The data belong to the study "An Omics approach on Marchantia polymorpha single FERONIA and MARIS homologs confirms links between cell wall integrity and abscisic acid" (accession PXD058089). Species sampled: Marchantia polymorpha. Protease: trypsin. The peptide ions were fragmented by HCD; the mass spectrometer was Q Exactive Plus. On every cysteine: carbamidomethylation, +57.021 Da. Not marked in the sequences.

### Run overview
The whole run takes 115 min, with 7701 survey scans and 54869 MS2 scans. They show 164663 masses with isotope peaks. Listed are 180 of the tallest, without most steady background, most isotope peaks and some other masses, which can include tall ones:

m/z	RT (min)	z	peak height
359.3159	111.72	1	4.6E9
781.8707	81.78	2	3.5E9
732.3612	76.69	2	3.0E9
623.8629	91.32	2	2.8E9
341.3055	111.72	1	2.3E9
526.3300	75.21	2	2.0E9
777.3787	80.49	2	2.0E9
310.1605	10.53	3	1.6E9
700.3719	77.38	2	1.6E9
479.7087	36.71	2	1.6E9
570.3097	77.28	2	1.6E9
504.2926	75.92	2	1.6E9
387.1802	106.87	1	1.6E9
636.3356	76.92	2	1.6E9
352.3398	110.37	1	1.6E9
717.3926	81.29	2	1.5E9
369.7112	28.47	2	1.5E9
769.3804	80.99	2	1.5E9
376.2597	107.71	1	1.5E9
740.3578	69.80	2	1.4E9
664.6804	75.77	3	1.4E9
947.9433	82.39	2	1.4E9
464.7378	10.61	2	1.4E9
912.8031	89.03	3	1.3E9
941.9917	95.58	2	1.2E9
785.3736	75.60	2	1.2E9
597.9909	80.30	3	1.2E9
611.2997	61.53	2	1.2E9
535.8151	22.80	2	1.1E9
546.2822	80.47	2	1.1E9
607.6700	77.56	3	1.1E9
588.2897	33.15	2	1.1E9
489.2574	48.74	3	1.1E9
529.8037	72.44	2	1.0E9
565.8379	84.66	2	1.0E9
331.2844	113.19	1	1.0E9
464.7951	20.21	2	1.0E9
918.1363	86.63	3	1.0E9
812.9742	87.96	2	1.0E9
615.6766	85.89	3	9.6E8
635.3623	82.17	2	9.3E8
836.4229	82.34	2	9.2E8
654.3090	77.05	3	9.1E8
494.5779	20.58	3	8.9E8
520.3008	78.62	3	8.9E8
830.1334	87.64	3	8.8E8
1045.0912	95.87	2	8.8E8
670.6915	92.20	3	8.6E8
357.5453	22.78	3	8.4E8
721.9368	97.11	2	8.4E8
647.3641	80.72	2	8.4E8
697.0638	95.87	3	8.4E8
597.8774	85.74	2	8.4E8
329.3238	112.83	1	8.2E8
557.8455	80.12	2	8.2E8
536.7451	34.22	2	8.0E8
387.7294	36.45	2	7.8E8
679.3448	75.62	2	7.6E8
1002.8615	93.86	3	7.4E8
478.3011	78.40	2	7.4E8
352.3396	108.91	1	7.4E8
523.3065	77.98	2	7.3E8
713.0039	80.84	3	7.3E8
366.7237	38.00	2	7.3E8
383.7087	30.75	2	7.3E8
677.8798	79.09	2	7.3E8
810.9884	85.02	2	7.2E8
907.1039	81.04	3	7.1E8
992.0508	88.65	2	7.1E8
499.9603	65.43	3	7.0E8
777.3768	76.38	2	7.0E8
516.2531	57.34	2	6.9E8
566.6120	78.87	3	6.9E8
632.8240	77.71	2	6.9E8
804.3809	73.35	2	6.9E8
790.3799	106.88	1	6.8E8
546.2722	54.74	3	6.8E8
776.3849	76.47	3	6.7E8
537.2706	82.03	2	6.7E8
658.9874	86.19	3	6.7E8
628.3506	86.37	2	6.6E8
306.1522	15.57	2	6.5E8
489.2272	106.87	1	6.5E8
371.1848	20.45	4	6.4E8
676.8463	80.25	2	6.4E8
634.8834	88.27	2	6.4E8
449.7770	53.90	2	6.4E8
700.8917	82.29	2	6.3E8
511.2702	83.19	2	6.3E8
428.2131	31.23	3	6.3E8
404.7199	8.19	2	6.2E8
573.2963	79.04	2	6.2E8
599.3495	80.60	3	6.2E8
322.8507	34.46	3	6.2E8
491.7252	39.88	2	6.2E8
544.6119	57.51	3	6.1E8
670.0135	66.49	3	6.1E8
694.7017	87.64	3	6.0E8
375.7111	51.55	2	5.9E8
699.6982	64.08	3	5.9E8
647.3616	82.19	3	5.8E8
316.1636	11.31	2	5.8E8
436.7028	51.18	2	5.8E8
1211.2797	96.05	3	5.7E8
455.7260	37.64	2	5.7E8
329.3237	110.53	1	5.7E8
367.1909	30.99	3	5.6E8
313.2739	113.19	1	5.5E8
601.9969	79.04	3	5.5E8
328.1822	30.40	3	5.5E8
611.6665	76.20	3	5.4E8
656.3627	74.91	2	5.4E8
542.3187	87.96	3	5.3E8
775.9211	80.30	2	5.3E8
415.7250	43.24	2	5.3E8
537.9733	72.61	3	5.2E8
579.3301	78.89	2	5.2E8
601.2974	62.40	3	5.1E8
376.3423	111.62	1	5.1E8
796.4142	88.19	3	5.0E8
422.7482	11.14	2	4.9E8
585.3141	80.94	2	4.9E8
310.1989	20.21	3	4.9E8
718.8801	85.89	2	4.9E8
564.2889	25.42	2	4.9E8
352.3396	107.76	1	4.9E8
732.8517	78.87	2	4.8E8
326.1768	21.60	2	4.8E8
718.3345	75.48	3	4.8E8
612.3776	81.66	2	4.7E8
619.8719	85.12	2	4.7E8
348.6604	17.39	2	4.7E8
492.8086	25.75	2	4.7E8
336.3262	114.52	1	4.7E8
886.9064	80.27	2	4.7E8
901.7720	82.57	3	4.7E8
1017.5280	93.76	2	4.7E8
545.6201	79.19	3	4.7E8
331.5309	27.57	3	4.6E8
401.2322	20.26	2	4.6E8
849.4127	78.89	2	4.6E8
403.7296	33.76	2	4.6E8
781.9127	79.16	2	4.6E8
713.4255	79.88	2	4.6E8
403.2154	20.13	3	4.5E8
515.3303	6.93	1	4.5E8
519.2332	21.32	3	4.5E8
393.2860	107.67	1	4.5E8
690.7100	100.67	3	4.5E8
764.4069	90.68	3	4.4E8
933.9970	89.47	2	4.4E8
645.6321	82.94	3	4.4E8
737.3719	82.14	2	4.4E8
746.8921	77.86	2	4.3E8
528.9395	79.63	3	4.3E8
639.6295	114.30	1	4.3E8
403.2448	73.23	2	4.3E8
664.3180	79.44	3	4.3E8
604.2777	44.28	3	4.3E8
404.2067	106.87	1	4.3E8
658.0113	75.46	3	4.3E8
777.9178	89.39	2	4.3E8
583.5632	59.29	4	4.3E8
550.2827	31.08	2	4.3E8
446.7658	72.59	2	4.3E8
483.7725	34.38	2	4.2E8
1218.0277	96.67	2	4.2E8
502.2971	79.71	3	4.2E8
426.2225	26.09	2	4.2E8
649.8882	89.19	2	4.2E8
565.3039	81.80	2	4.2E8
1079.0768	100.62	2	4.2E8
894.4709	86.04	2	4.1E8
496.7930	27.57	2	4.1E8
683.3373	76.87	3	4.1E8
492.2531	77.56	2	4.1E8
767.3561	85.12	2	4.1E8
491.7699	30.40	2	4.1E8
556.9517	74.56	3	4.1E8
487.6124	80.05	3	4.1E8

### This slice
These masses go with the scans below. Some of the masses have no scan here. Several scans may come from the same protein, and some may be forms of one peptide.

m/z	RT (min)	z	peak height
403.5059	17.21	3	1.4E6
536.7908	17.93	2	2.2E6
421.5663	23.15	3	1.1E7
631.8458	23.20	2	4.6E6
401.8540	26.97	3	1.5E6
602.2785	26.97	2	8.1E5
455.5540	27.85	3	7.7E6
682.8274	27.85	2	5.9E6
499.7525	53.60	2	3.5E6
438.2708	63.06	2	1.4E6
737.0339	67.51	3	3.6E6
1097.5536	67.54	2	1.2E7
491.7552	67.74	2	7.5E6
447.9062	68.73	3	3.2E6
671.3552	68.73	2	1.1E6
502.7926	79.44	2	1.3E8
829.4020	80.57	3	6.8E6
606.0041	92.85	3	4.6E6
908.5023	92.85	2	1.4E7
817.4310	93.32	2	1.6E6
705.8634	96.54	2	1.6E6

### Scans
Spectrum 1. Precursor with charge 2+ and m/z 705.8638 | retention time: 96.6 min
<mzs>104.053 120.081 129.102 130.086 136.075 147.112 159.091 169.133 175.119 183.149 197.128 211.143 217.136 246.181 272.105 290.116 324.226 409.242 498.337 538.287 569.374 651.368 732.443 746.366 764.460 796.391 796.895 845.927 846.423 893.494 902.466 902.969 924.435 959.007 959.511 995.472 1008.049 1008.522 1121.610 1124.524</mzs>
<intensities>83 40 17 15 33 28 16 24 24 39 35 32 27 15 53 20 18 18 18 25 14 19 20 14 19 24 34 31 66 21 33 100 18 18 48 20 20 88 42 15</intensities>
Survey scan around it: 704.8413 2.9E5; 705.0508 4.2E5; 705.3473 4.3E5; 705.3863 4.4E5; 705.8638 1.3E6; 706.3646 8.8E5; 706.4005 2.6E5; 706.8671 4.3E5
Ions assigned: 147.112 y1 | 246.181 y2 | 409.242 y3 | 538.287 y4 | 651.368 y5 | 764.460 y6 | 893.494 y7 | 1008.522 y8 | 1121.610 y9 | 290.116 b3 | 129.102 y1-H2O | 130.086 y1-NH3 | 272.105 b3-H2O | 104.053 M immonium | 136.075 Y immonium
Candidate: ASMLDEIIEYVK (very high, 99%)
Source protein: BHLH domain-containing protein (AXG93_723s1170, A0A176VEA5)

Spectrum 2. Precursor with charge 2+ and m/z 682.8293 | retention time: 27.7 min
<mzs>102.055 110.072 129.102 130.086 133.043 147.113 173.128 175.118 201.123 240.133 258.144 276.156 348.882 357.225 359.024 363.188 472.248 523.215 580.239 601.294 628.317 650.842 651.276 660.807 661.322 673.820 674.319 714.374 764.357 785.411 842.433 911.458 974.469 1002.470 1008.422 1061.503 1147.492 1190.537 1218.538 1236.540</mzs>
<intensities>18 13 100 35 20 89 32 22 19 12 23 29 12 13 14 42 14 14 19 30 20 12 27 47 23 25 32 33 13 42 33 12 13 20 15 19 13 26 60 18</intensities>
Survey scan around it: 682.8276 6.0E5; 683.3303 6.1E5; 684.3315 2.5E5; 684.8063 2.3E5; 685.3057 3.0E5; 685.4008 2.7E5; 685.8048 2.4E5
Ions assigned: 147.113 y1 | 276.156 y2 | 363.188 y3 | 523.215 y4 | 580.239 y5 | 651.276 y6 | 764.357 y7 | 1008.422 y9 | 201.123 b2 | 357.225 b3 | 472.248 b4 | 601.294 b5 | 714.374 b6 | 785.411 b7 | 842.433 b8 | 1002.470 b9 | 1218.538 b11 | 129.102 y1-H2O | 130.086 y1-NH3 | 258.144 y2-H2O | 1147.492 y10-NH3 | 173.128 a2 | 974.469 a9 | 673.820 precursor-H2O^2 | 674.319 precursor-NH3^2 | 102.055 E immonium | 133.043 C(cam) immonium
Candidate: TVRDEIAGCSEK (very high, 99%)
Source protein: PCI domain-containing protein (AXG93_1217s1130, A0A176VU50)

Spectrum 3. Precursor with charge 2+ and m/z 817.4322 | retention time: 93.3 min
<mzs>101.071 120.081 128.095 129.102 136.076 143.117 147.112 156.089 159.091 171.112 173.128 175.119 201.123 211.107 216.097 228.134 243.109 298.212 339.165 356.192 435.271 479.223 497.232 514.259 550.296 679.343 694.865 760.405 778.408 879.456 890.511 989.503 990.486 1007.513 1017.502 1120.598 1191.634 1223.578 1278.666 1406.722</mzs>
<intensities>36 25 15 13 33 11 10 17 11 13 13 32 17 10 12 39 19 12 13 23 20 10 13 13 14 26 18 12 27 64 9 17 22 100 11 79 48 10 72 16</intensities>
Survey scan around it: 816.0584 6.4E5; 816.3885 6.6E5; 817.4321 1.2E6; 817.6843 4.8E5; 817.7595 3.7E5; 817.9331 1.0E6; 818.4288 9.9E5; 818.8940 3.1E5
Ions assigned: 175.119 y1 | 435.271 y3 | 550.296 y4 | 679.343 y5 | 778.408 y6 | 879.456 y7 | 1007.513 y8 | 1120.598 y9 | 1191.634 y10 | 1278.666 y11 | 1406.722 y12 | 228.134 b2 | 356.192 b3 | 514.259 b5 | 760.405 y6-H2O | 989.503 y8-H2O | 990.486 y8-NH3 | 694.865 y12-H2O^2 | 211.107 b2-NH3 | 339.165 b3-NH3 | 497.232 b5-NH3 | 173.128 internal-TV-CO | 201.123 internal-TV | 216.097 internal-QS | 243.109 internal-NQ | 101.071 Q immonium | 120.081 F immonium
Candidate: LNQSAIQTVEDFLR (very high, 99%)
Source protein: Uncharacterized protein (MARPO_0017s0019, A0A2R6XFK9)

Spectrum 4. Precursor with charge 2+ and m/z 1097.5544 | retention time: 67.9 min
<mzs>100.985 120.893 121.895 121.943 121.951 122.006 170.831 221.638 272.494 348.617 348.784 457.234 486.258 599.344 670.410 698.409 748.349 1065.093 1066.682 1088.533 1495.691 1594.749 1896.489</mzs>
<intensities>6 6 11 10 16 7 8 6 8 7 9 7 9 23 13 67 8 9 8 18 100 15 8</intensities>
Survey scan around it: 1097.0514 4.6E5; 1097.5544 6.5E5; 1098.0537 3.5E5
Ions assigned: 486.258 b4 | 599.344 b5 | 698.409 b6 | 1495.691 b13 | 748.349 b13^2 | 1594.749 b14 | 1088.533 precursor-NH3^2 | 457.234 internal-EDIV
Candidate: KLEDIVPSSHNCDVPEVVR as its M+1 isotope (high, 90%)
Source protein: Translation initiation factor 5A C-terminal domain-containing protein (AXG93_2402s1310, A0A176VUV1)

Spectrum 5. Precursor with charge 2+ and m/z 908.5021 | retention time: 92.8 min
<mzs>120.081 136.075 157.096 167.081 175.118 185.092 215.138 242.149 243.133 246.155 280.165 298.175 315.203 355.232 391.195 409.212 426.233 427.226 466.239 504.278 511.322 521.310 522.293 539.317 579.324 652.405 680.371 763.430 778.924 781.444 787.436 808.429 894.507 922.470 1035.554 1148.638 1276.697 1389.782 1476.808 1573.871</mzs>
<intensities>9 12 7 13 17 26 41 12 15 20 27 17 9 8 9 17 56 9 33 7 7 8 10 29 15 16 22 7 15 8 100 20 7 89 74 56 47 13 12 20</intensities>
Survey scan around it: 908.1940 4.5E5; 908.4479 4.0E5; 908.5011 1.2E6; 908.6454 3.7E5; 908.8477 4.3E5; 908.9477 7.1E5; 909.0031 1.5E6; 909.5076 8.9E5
Ions assigned: 175.118 y1 | 246.155 y2 | 466.239 y4 | 579.324 y5 | 680.371 y6 | 808.429 y7 | 922.470 y8 | 1035.554 y9 | 1148.638 y10 | 1276.697 y11 | 1389.782 y12 | 1476.808 y13 | 1573.871 y14 | 787.436 y14^2 | 243.133 b2 | 781.444 b7 | 778.924 y14-NH3^2 | 522.293 b5-H2O | 763.430 b7-H2O | 215.138 a2 | 157.096 internal-PS-CO | 167.081 internal-PS-H2O | 185.092 internal-PS | 242.149 internal-LQ | 280.165 internal-IPS-H2O | 298.175 internal-IPS | 355.232 internal-LQL | 426.233 internal-PSLQ | 539.317 internal-PSLQL | 652.405 internal-PSLQLI | 136.075 Y immonium
Candidate: EIPSLQLINQTLGYAR (very high, 99%)
Source protein: PCI domain-containing protein (AXG93_1217s1130, A0A176VU50)

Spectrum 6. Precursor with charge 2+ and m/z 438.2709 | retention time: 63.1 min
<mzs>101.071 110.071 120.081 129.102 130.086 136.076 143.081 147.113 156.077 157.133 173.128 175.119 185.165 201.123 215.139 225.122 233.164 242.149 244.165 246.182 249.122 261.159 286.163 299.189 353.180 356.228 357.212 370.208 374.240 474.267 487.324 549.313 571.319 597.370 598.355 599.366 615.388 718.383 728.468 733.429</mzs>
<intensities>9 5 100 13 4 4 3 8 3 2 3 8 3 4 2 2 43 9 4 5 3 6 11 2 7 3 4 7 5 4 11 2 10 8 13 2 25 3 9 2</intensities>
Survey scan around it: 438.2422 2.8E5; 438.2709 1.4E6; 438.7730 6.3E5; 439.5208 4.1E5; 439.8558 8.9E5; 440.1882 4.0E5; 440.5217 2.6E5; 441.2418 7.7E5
Ions assigned: 147.113 y1 | 246.182 y2 | 374.240 y3 | 487.324 y4 | 244.165 y4^2 | 615.388 y5 | 728.468 y6 | 261.159 b2 | 129.102 y1-H2O | 130.086 y1-NH3 | 357.212 y3-NH3 | 598.355 y5-NH3 | 356.228 y6-NH3^2 | 233.164 a2 | 242.149 internal-LQ | 370.208 internal-QLQ | 101.071 Q immonium | 120.081 F immonium
Candidate: FLQLQVK (very high, 99%)
Source protein: BHLH domain-containing protein (AXG93_723s1170, A0A176VEA5)

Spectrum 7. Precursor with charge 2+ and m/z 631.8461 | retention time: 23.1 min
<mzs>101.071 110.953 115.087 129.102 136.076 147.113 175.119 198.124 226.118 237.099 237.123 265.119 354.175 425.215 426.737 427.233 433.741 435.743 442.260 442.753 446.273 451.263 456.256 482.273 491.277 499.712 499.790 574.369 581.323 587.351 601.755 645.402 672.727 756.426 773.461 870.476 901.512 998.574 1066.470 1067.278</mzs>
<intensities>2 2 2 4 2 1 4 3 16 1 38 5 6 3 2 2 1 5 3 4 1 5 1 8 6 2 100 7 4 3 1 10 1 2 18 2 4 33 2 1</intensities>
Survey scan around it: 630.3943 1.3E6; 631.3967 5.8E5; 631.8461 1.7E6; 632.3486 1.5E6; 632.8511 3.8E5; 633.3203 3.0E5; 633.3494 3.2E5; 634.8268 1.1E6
Ions assigned: 147.113 y1 | 574.369 y5 | 645.402 y6 | 773.461 y7 | 901.512 y8 | 451.263 y8^2 | 998.574 y9 | 499.790 y9^2 | 581.323 y10^2 | 265.119 b2 | 129.102 y1-H2O | 756.426 y7-NH3 | 442.260 y8-H2O^2 | 442.753 y8-NH3^2 | 491.277 y9-NH3^2 | 237.123 a2 | 198.124 internal-PQ-CO | 226.118 internal-PQ | 354.175 internal-PQQ | 425.215 internal-PQQA | 101.071 Q immonium | 136.076 Y immonium
Candidate: TYPQQAGTIRK (very high, 99%)
Source protein: Translation initiation factor 5A C-terminal domain-containing protein (AXG93_2402s1310, A0A176VUV1)

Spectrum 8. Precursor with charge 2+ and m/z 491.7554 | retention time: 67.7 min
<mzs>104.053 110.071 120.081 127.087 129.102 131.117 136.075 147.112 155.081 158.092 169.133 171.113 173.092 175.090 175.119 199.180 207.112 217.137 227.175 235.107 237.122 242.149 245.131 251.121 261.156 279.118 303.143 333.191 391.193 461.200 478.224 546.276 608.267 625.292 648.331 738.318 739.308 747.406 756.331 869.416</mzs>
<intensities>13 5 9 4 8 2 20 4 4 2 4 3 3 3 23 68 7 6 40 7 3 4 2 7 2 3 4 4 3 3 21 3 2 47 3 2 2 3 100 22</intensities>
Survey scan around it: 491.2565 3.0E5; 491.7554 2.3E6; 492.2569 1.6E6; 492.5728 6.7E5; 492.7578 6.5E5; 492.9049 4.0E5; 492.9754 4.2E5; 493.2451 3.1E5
Ions assigned: 175.119 y1 | 391.193 y3 | 478.224 y4 | 625.292 y5 | 756.331 y6 | 869.416 y7 | 227.175 b2 | 158.092 y1-NH3 | 461.200 y4-NH3 | 608.267 y5-NH3 | 738.318 y6-H2O | 739.308 y6-NH3 | 199.180 a2 | 207.112 internal-FS-CO | 217.137 internal-LM-CO | 235.107 internal-FS | 245.131 internal-LM | 251.121 internal-MF-CO | 279.118 internal-MF | 104.053 M immonium | 120.081 F immonium
Candidate: ILMFSTDR (very high, 99%)
Source protein: PCI domain-containing protein (AXG93_1217s1130, A0A176VU50)

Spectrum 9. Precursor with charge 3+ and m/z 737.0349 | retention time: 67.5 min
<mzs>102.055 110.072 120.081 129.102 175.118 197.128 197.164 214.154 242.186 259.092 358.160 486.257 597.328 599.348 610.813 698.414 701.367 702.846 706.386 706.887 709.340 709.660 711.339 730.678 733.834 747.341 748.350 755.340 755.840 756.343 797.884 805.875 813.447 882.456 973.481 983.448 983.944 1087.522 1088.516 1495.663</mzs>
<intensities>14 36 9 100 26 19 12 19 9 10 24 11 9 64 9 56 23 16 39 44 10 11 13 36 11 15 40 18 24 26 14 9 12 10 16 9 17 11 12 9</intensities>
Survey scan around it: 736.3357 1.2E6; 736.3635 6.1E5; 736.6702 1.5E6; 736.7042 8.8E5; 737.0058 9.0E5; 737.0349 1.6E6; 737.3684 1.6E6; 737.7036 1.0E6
Ions assigned: none made
Candidate: no peptide assigned

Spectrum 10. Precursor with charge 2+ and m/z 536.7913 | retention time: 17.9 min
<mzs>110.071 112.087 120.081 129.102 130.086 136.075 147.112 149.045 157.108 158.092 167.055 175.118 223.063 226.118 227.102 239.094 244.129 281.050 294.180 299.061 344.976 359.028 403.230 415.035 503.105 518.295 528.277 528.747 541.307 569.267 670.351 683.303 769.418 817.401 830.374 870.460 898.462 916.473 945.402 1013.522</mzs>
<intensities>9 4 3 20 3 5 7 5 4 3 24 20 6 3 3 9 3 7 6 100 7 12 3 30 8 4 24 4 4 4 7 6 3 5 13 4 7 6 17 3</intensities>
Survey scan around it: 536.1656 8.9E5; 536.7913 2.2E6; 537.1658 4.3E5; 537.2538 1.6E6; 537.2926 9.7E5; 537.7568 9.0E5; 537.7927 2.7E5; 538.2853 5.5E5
Ions assigned: 175.118 y1 | 403.230 y3 | 817.401 y7 | 916.473 y8 | 541.307 b5 | 670.351 b6 | 769.418 b7 | 898.462 b8 | 157.108 y1-H2O | 158.092 y1-NH3 | 528.277 precursor-NH3^2 | 112.087 R-NH3 immonium
Candidate: RVVGEEVER (very high, 99%)
Source protein: Uncharacterized protein (MARPO_0017s0019, A0A2R6XFK9)

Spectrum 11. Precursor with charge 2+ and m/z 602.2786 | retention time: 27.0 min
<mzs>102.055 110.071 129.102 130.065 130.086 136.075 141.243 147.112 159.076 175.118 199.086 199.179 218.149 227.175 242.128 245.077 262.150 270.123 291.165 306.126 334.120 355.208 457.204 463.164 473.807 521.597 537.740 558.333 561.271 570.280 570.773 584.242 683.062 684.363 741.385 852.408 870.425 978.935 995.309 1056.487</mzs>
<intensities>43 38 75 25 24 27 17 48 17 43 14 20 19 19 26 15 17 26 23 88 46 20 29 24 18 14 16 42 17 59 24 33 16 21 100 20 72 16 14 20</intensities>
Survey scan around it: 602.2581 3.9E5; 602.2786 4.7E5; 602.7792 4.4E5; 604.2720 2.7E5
Ions assigned: 147.112 y1 | 218.149 y2 | 355.208 y3 | 684.363 y6 | 741.385 y7 | 870.425 y8 | 334.120 b2 | 463.164 b3 | 129.102 y1-H2O | 130.086 y1-NH3 | 852.408 y8-H2O | 270.123 b2-CH4SO | 306.126 a2 | 159.076 internal-GT | 102.055 E immonium | 110.071 H immonium
Candidate: M[Oxidation]WEGTVEHAK (very high, 99%)
Source protein: Uncharacterized protein (MARPO_0017s0019, A0A2R6XFK9)

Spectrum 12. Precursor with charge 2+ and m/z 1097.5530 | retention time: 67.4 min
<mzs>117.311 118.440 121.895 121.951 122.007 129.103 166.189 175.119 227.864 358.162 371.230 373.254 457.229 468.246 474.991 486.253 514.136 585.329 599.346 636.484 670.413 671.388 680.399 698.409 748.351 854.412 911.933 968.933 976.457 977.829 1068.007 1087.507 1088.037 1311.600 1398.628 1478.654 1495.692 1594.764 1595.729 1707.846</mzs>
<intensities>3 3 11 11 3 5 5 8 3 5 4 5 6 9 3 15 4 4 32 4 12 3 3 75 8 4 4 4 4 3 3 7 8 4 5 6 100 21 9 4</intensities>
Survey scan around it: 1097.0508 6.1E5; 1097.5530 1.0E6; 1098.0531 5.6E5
Ions assigned: 175.119 y1 | 373.254 y3 | 1087.507 y9 | 1311.600 y11 | 1398.628 y12 | 1707.846 y15 | 854.412 y15^2 | 911.933 y16^2 | 976.457 y17^2 | 371.230 b3 | 486.253 b4 | 599.346 b5 | 698.409 b6 | 1495.692 b13 | 748.351 b13^2 | 1594.764 b14 | 468.246 b4-H2O | 680.399 b6-H2O | 1478.654 b13-NH3 | 670.413 a6 | 1088.037 precursor-H2O^2 | 358.162 internal-LED | 457.229 internal-EDIV
Candidate: KLEDIVPSSHNCDVPEVVR as its M+1 isotope (very high, 99%)
Source protein: Translation initiation factor 5A C-terminal domain-containing protein (AXG93_2402s1310, A0A176VUV1)

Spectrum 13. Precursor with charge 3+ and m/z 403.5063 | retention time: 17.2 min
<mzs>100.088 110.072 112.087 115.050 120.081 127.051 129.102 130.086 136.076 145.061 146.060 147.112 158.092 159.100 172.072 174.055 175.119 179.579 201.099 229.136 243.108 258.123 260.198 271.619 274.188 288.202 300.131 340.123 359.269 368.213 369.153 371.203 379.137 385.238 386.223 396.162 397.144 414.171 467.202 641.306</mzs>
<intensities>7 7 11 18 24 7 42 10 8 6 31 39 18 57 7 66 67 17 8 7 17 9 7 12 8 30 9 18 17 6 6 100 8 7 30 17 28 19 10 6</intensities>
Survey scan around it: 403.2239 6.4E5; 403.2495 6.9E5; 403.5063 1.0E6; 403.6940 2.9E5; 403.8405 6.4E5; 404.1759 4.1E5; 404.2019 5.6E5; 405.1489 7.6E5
Ions assigned: none made
Candidate: unassigned

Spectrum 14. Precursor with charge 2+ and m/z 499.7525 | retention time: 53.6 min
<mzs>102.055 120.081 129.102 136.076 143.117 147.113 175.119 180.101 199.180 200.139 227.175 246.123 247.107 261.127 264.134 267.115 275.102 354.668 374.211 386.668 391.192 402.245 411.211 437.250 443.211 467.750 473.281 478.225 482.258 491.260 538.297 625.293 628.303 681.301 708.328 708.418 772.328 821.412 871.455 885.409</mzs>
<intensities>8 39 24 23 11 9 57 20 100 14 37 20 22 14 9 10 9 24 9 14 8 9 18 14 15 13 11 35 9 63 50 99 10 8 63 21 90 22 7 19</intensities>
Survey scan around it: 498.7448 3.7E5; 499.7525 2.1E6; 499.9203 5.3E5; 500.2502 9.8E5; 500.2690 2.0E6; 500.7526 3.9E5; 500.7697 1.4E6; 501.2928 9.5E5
Compared with scan 8, the neutral mass is about 15.99 Da heavier. The peaks in common include scan 8's b2, y1, y3, y4 and y5. Shifted by that mass: scan 8's y6 to 772.328, y7 to 885.409.
Ions assigned: 175.119 y1 | 391.192 y3 | 478.225 y4 | 625.293 y5 | 772.328 y6 | 386.668 y6^2 | 885.409 y7 | 443.211 y7^2 | 227.175 b2 | 374.211 b3 | 708.328 y6-CH4SO | 354.668 y6-CH4SO^2 | 821.412 y7-CH4SO | 411.211 y7-CH4SO^2 | 199.180 a2 | 467.750 precursor-CH4SO^2 | 261.127 internal-LM[Oxidation] | 120.081 F immonium
Candidate: ILM[Oxidation]FSTDR (very high, 99%)
Source protein: PCI domain-containing protein (AXG93_1217s1130, A0A176VU50)

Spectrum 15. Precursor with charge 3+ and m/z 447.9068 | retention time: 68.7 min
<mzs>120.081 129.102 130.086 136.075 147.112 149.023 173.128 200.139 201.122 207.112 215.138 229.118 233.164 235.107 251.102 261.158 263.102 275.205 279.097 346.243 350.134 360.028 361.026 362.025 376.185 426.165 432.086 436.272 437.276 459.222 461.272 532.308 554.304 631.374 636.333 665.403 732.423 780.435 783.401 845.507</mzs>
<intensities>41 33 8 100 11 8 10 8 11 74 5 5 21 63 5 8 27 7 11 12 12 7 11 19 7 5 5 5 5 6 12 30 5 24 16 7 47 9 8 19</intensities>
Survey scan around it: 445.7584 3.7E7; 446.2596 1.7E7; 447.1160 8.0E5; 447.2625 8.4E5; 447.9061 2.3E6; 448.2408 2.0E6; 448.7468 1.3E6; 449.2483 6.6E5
Ions assigned: 147.112 y1 | 275.205 y2 | 346.243 y3 | 461.272 y4 | 532.308 y5 | 631.374 y6 | 732.423 y7 | 845.507 y8 | 554.304 y10^2 | 235.107 b2 | 350.134 b3 | 129.102 y1-H2O | 130.086 y1-NH3 | 207.112 a2 | 173.128 internal-TV-CO | 200.139 internal-AK | 201.122 internal-TV | 215.138 internal-LT | 233.164 internal-FL-CO | 251.102 internal-YD-CO | 261.158 internal-FL | 263.102 internal-DF | 279.097 internal-YD | 376.185 internal-DFL | 426.165 internal-YDF | 120.081 F immonium | 136.075 Y immonium
Candidate: AYDFLTVADAKK (very high, 99%)
Source protein: PCI domain-containing protein (AXG93_1217s1130, A0A176VU50)

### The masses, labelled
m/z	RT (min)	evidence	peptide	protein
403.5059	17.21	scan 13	no label	-
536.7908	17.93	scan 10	RVVGEEVER	Uncharacterized protein (A0A2R6XFK9)
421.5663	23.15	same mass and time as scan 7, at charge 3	TYPQQAGTIRK	Translation initiation factor 5A C-terminal domain-containing protein (A0A176VUV1)
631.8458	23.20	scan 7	TYPQQAGTIRK	Translation initiation factor 5A C-terminal domain-containing protein (A0A176VUV1)
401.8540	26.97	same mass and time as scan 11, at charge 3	M[Oxidation]WEGTVEHAK	Uncharacterized protein (A0A2R6XFK9)
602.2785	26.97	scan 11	M[Oxidation]WEGTVEHAK	Uncharacterized protein (A0A2R6XFK9)
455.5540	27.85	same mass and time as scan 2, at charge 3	TVRDEIAGCSEK	PCI domain-containing protein (A0A176VU50)
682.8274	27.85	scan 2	TVRDEIAGCSEK	PCI domain-containing protein (A0A176VU50)
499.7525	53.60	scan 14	ILM[Oxidation]FSTDR	PCI domain-containing protein (A0A176VU50)
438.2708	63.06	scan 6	FLQLQVK	BHLH domain-containing protein (A0A176VEA5)
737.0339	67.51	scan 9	no label	-
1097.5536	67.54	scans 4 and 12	KLEDIVPSSHNCDVPEVVR as its M+1 isotope	Translation initiation factor 5A C-terminal domain-containing protein (A0A176VUV1)
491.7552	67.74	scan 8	ILMFSTDR	PCI domain-containing protein (A0A176VU50)
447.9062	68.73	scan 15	AYDFLTVADAKK	PCI domain-containing protein (A0A176VU50)
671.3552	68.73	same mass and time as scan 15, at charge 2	AYDFLTVADAKK	PCI domain-containing protein (A0A176VU50)
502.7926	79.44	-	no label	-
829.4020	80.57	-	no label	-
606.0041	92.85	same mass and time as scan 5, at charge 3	EIPSLQLINQTLGYAR	PCI domain-containing protein (A0A176VU50)
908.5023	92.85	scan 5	EIPSLQLINQTLGYAR	PCI domain-containing protein (A0A176VU50)
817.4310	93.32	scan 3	LNQSAIQTVEDFLR	Uncharacterized protein (A0A2R6XFK9)
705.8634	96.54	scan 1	ASMLDEIIEYVK	BHLH domain-containing protein (A0A176VEA5)

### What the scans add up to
- Scans 1 and 6: 2 peptides of BHLH domain-containing protein (AXG93_723s1170, A0A176VEA5). These scans cover residues 537-555 of its 770 residues.
- Scans 2, 5, 8, 14 and 15: 4 peptides of PCI domain-containing protein (AXG93_1217s1130, A0A176VU50). These scans cover residues 182-213 and 246-261 of its 267 residues.
- Scans 3, 10 and 11: 3 peptides of Uncharacterized protein (MARPO_0017s0019, A0A2R6XFK9). These scans cover residues 59-67, 274-287 and 308-317 of its 675 residues.
- Scans 4, 7 and 12: 2 peptides of Translation initiation factor 5A C-terminal domain-containing protein (AXG93_2402s1310, A0A176VUV1). These scans cover residues 191-201 and 242-260 of its 332 residues.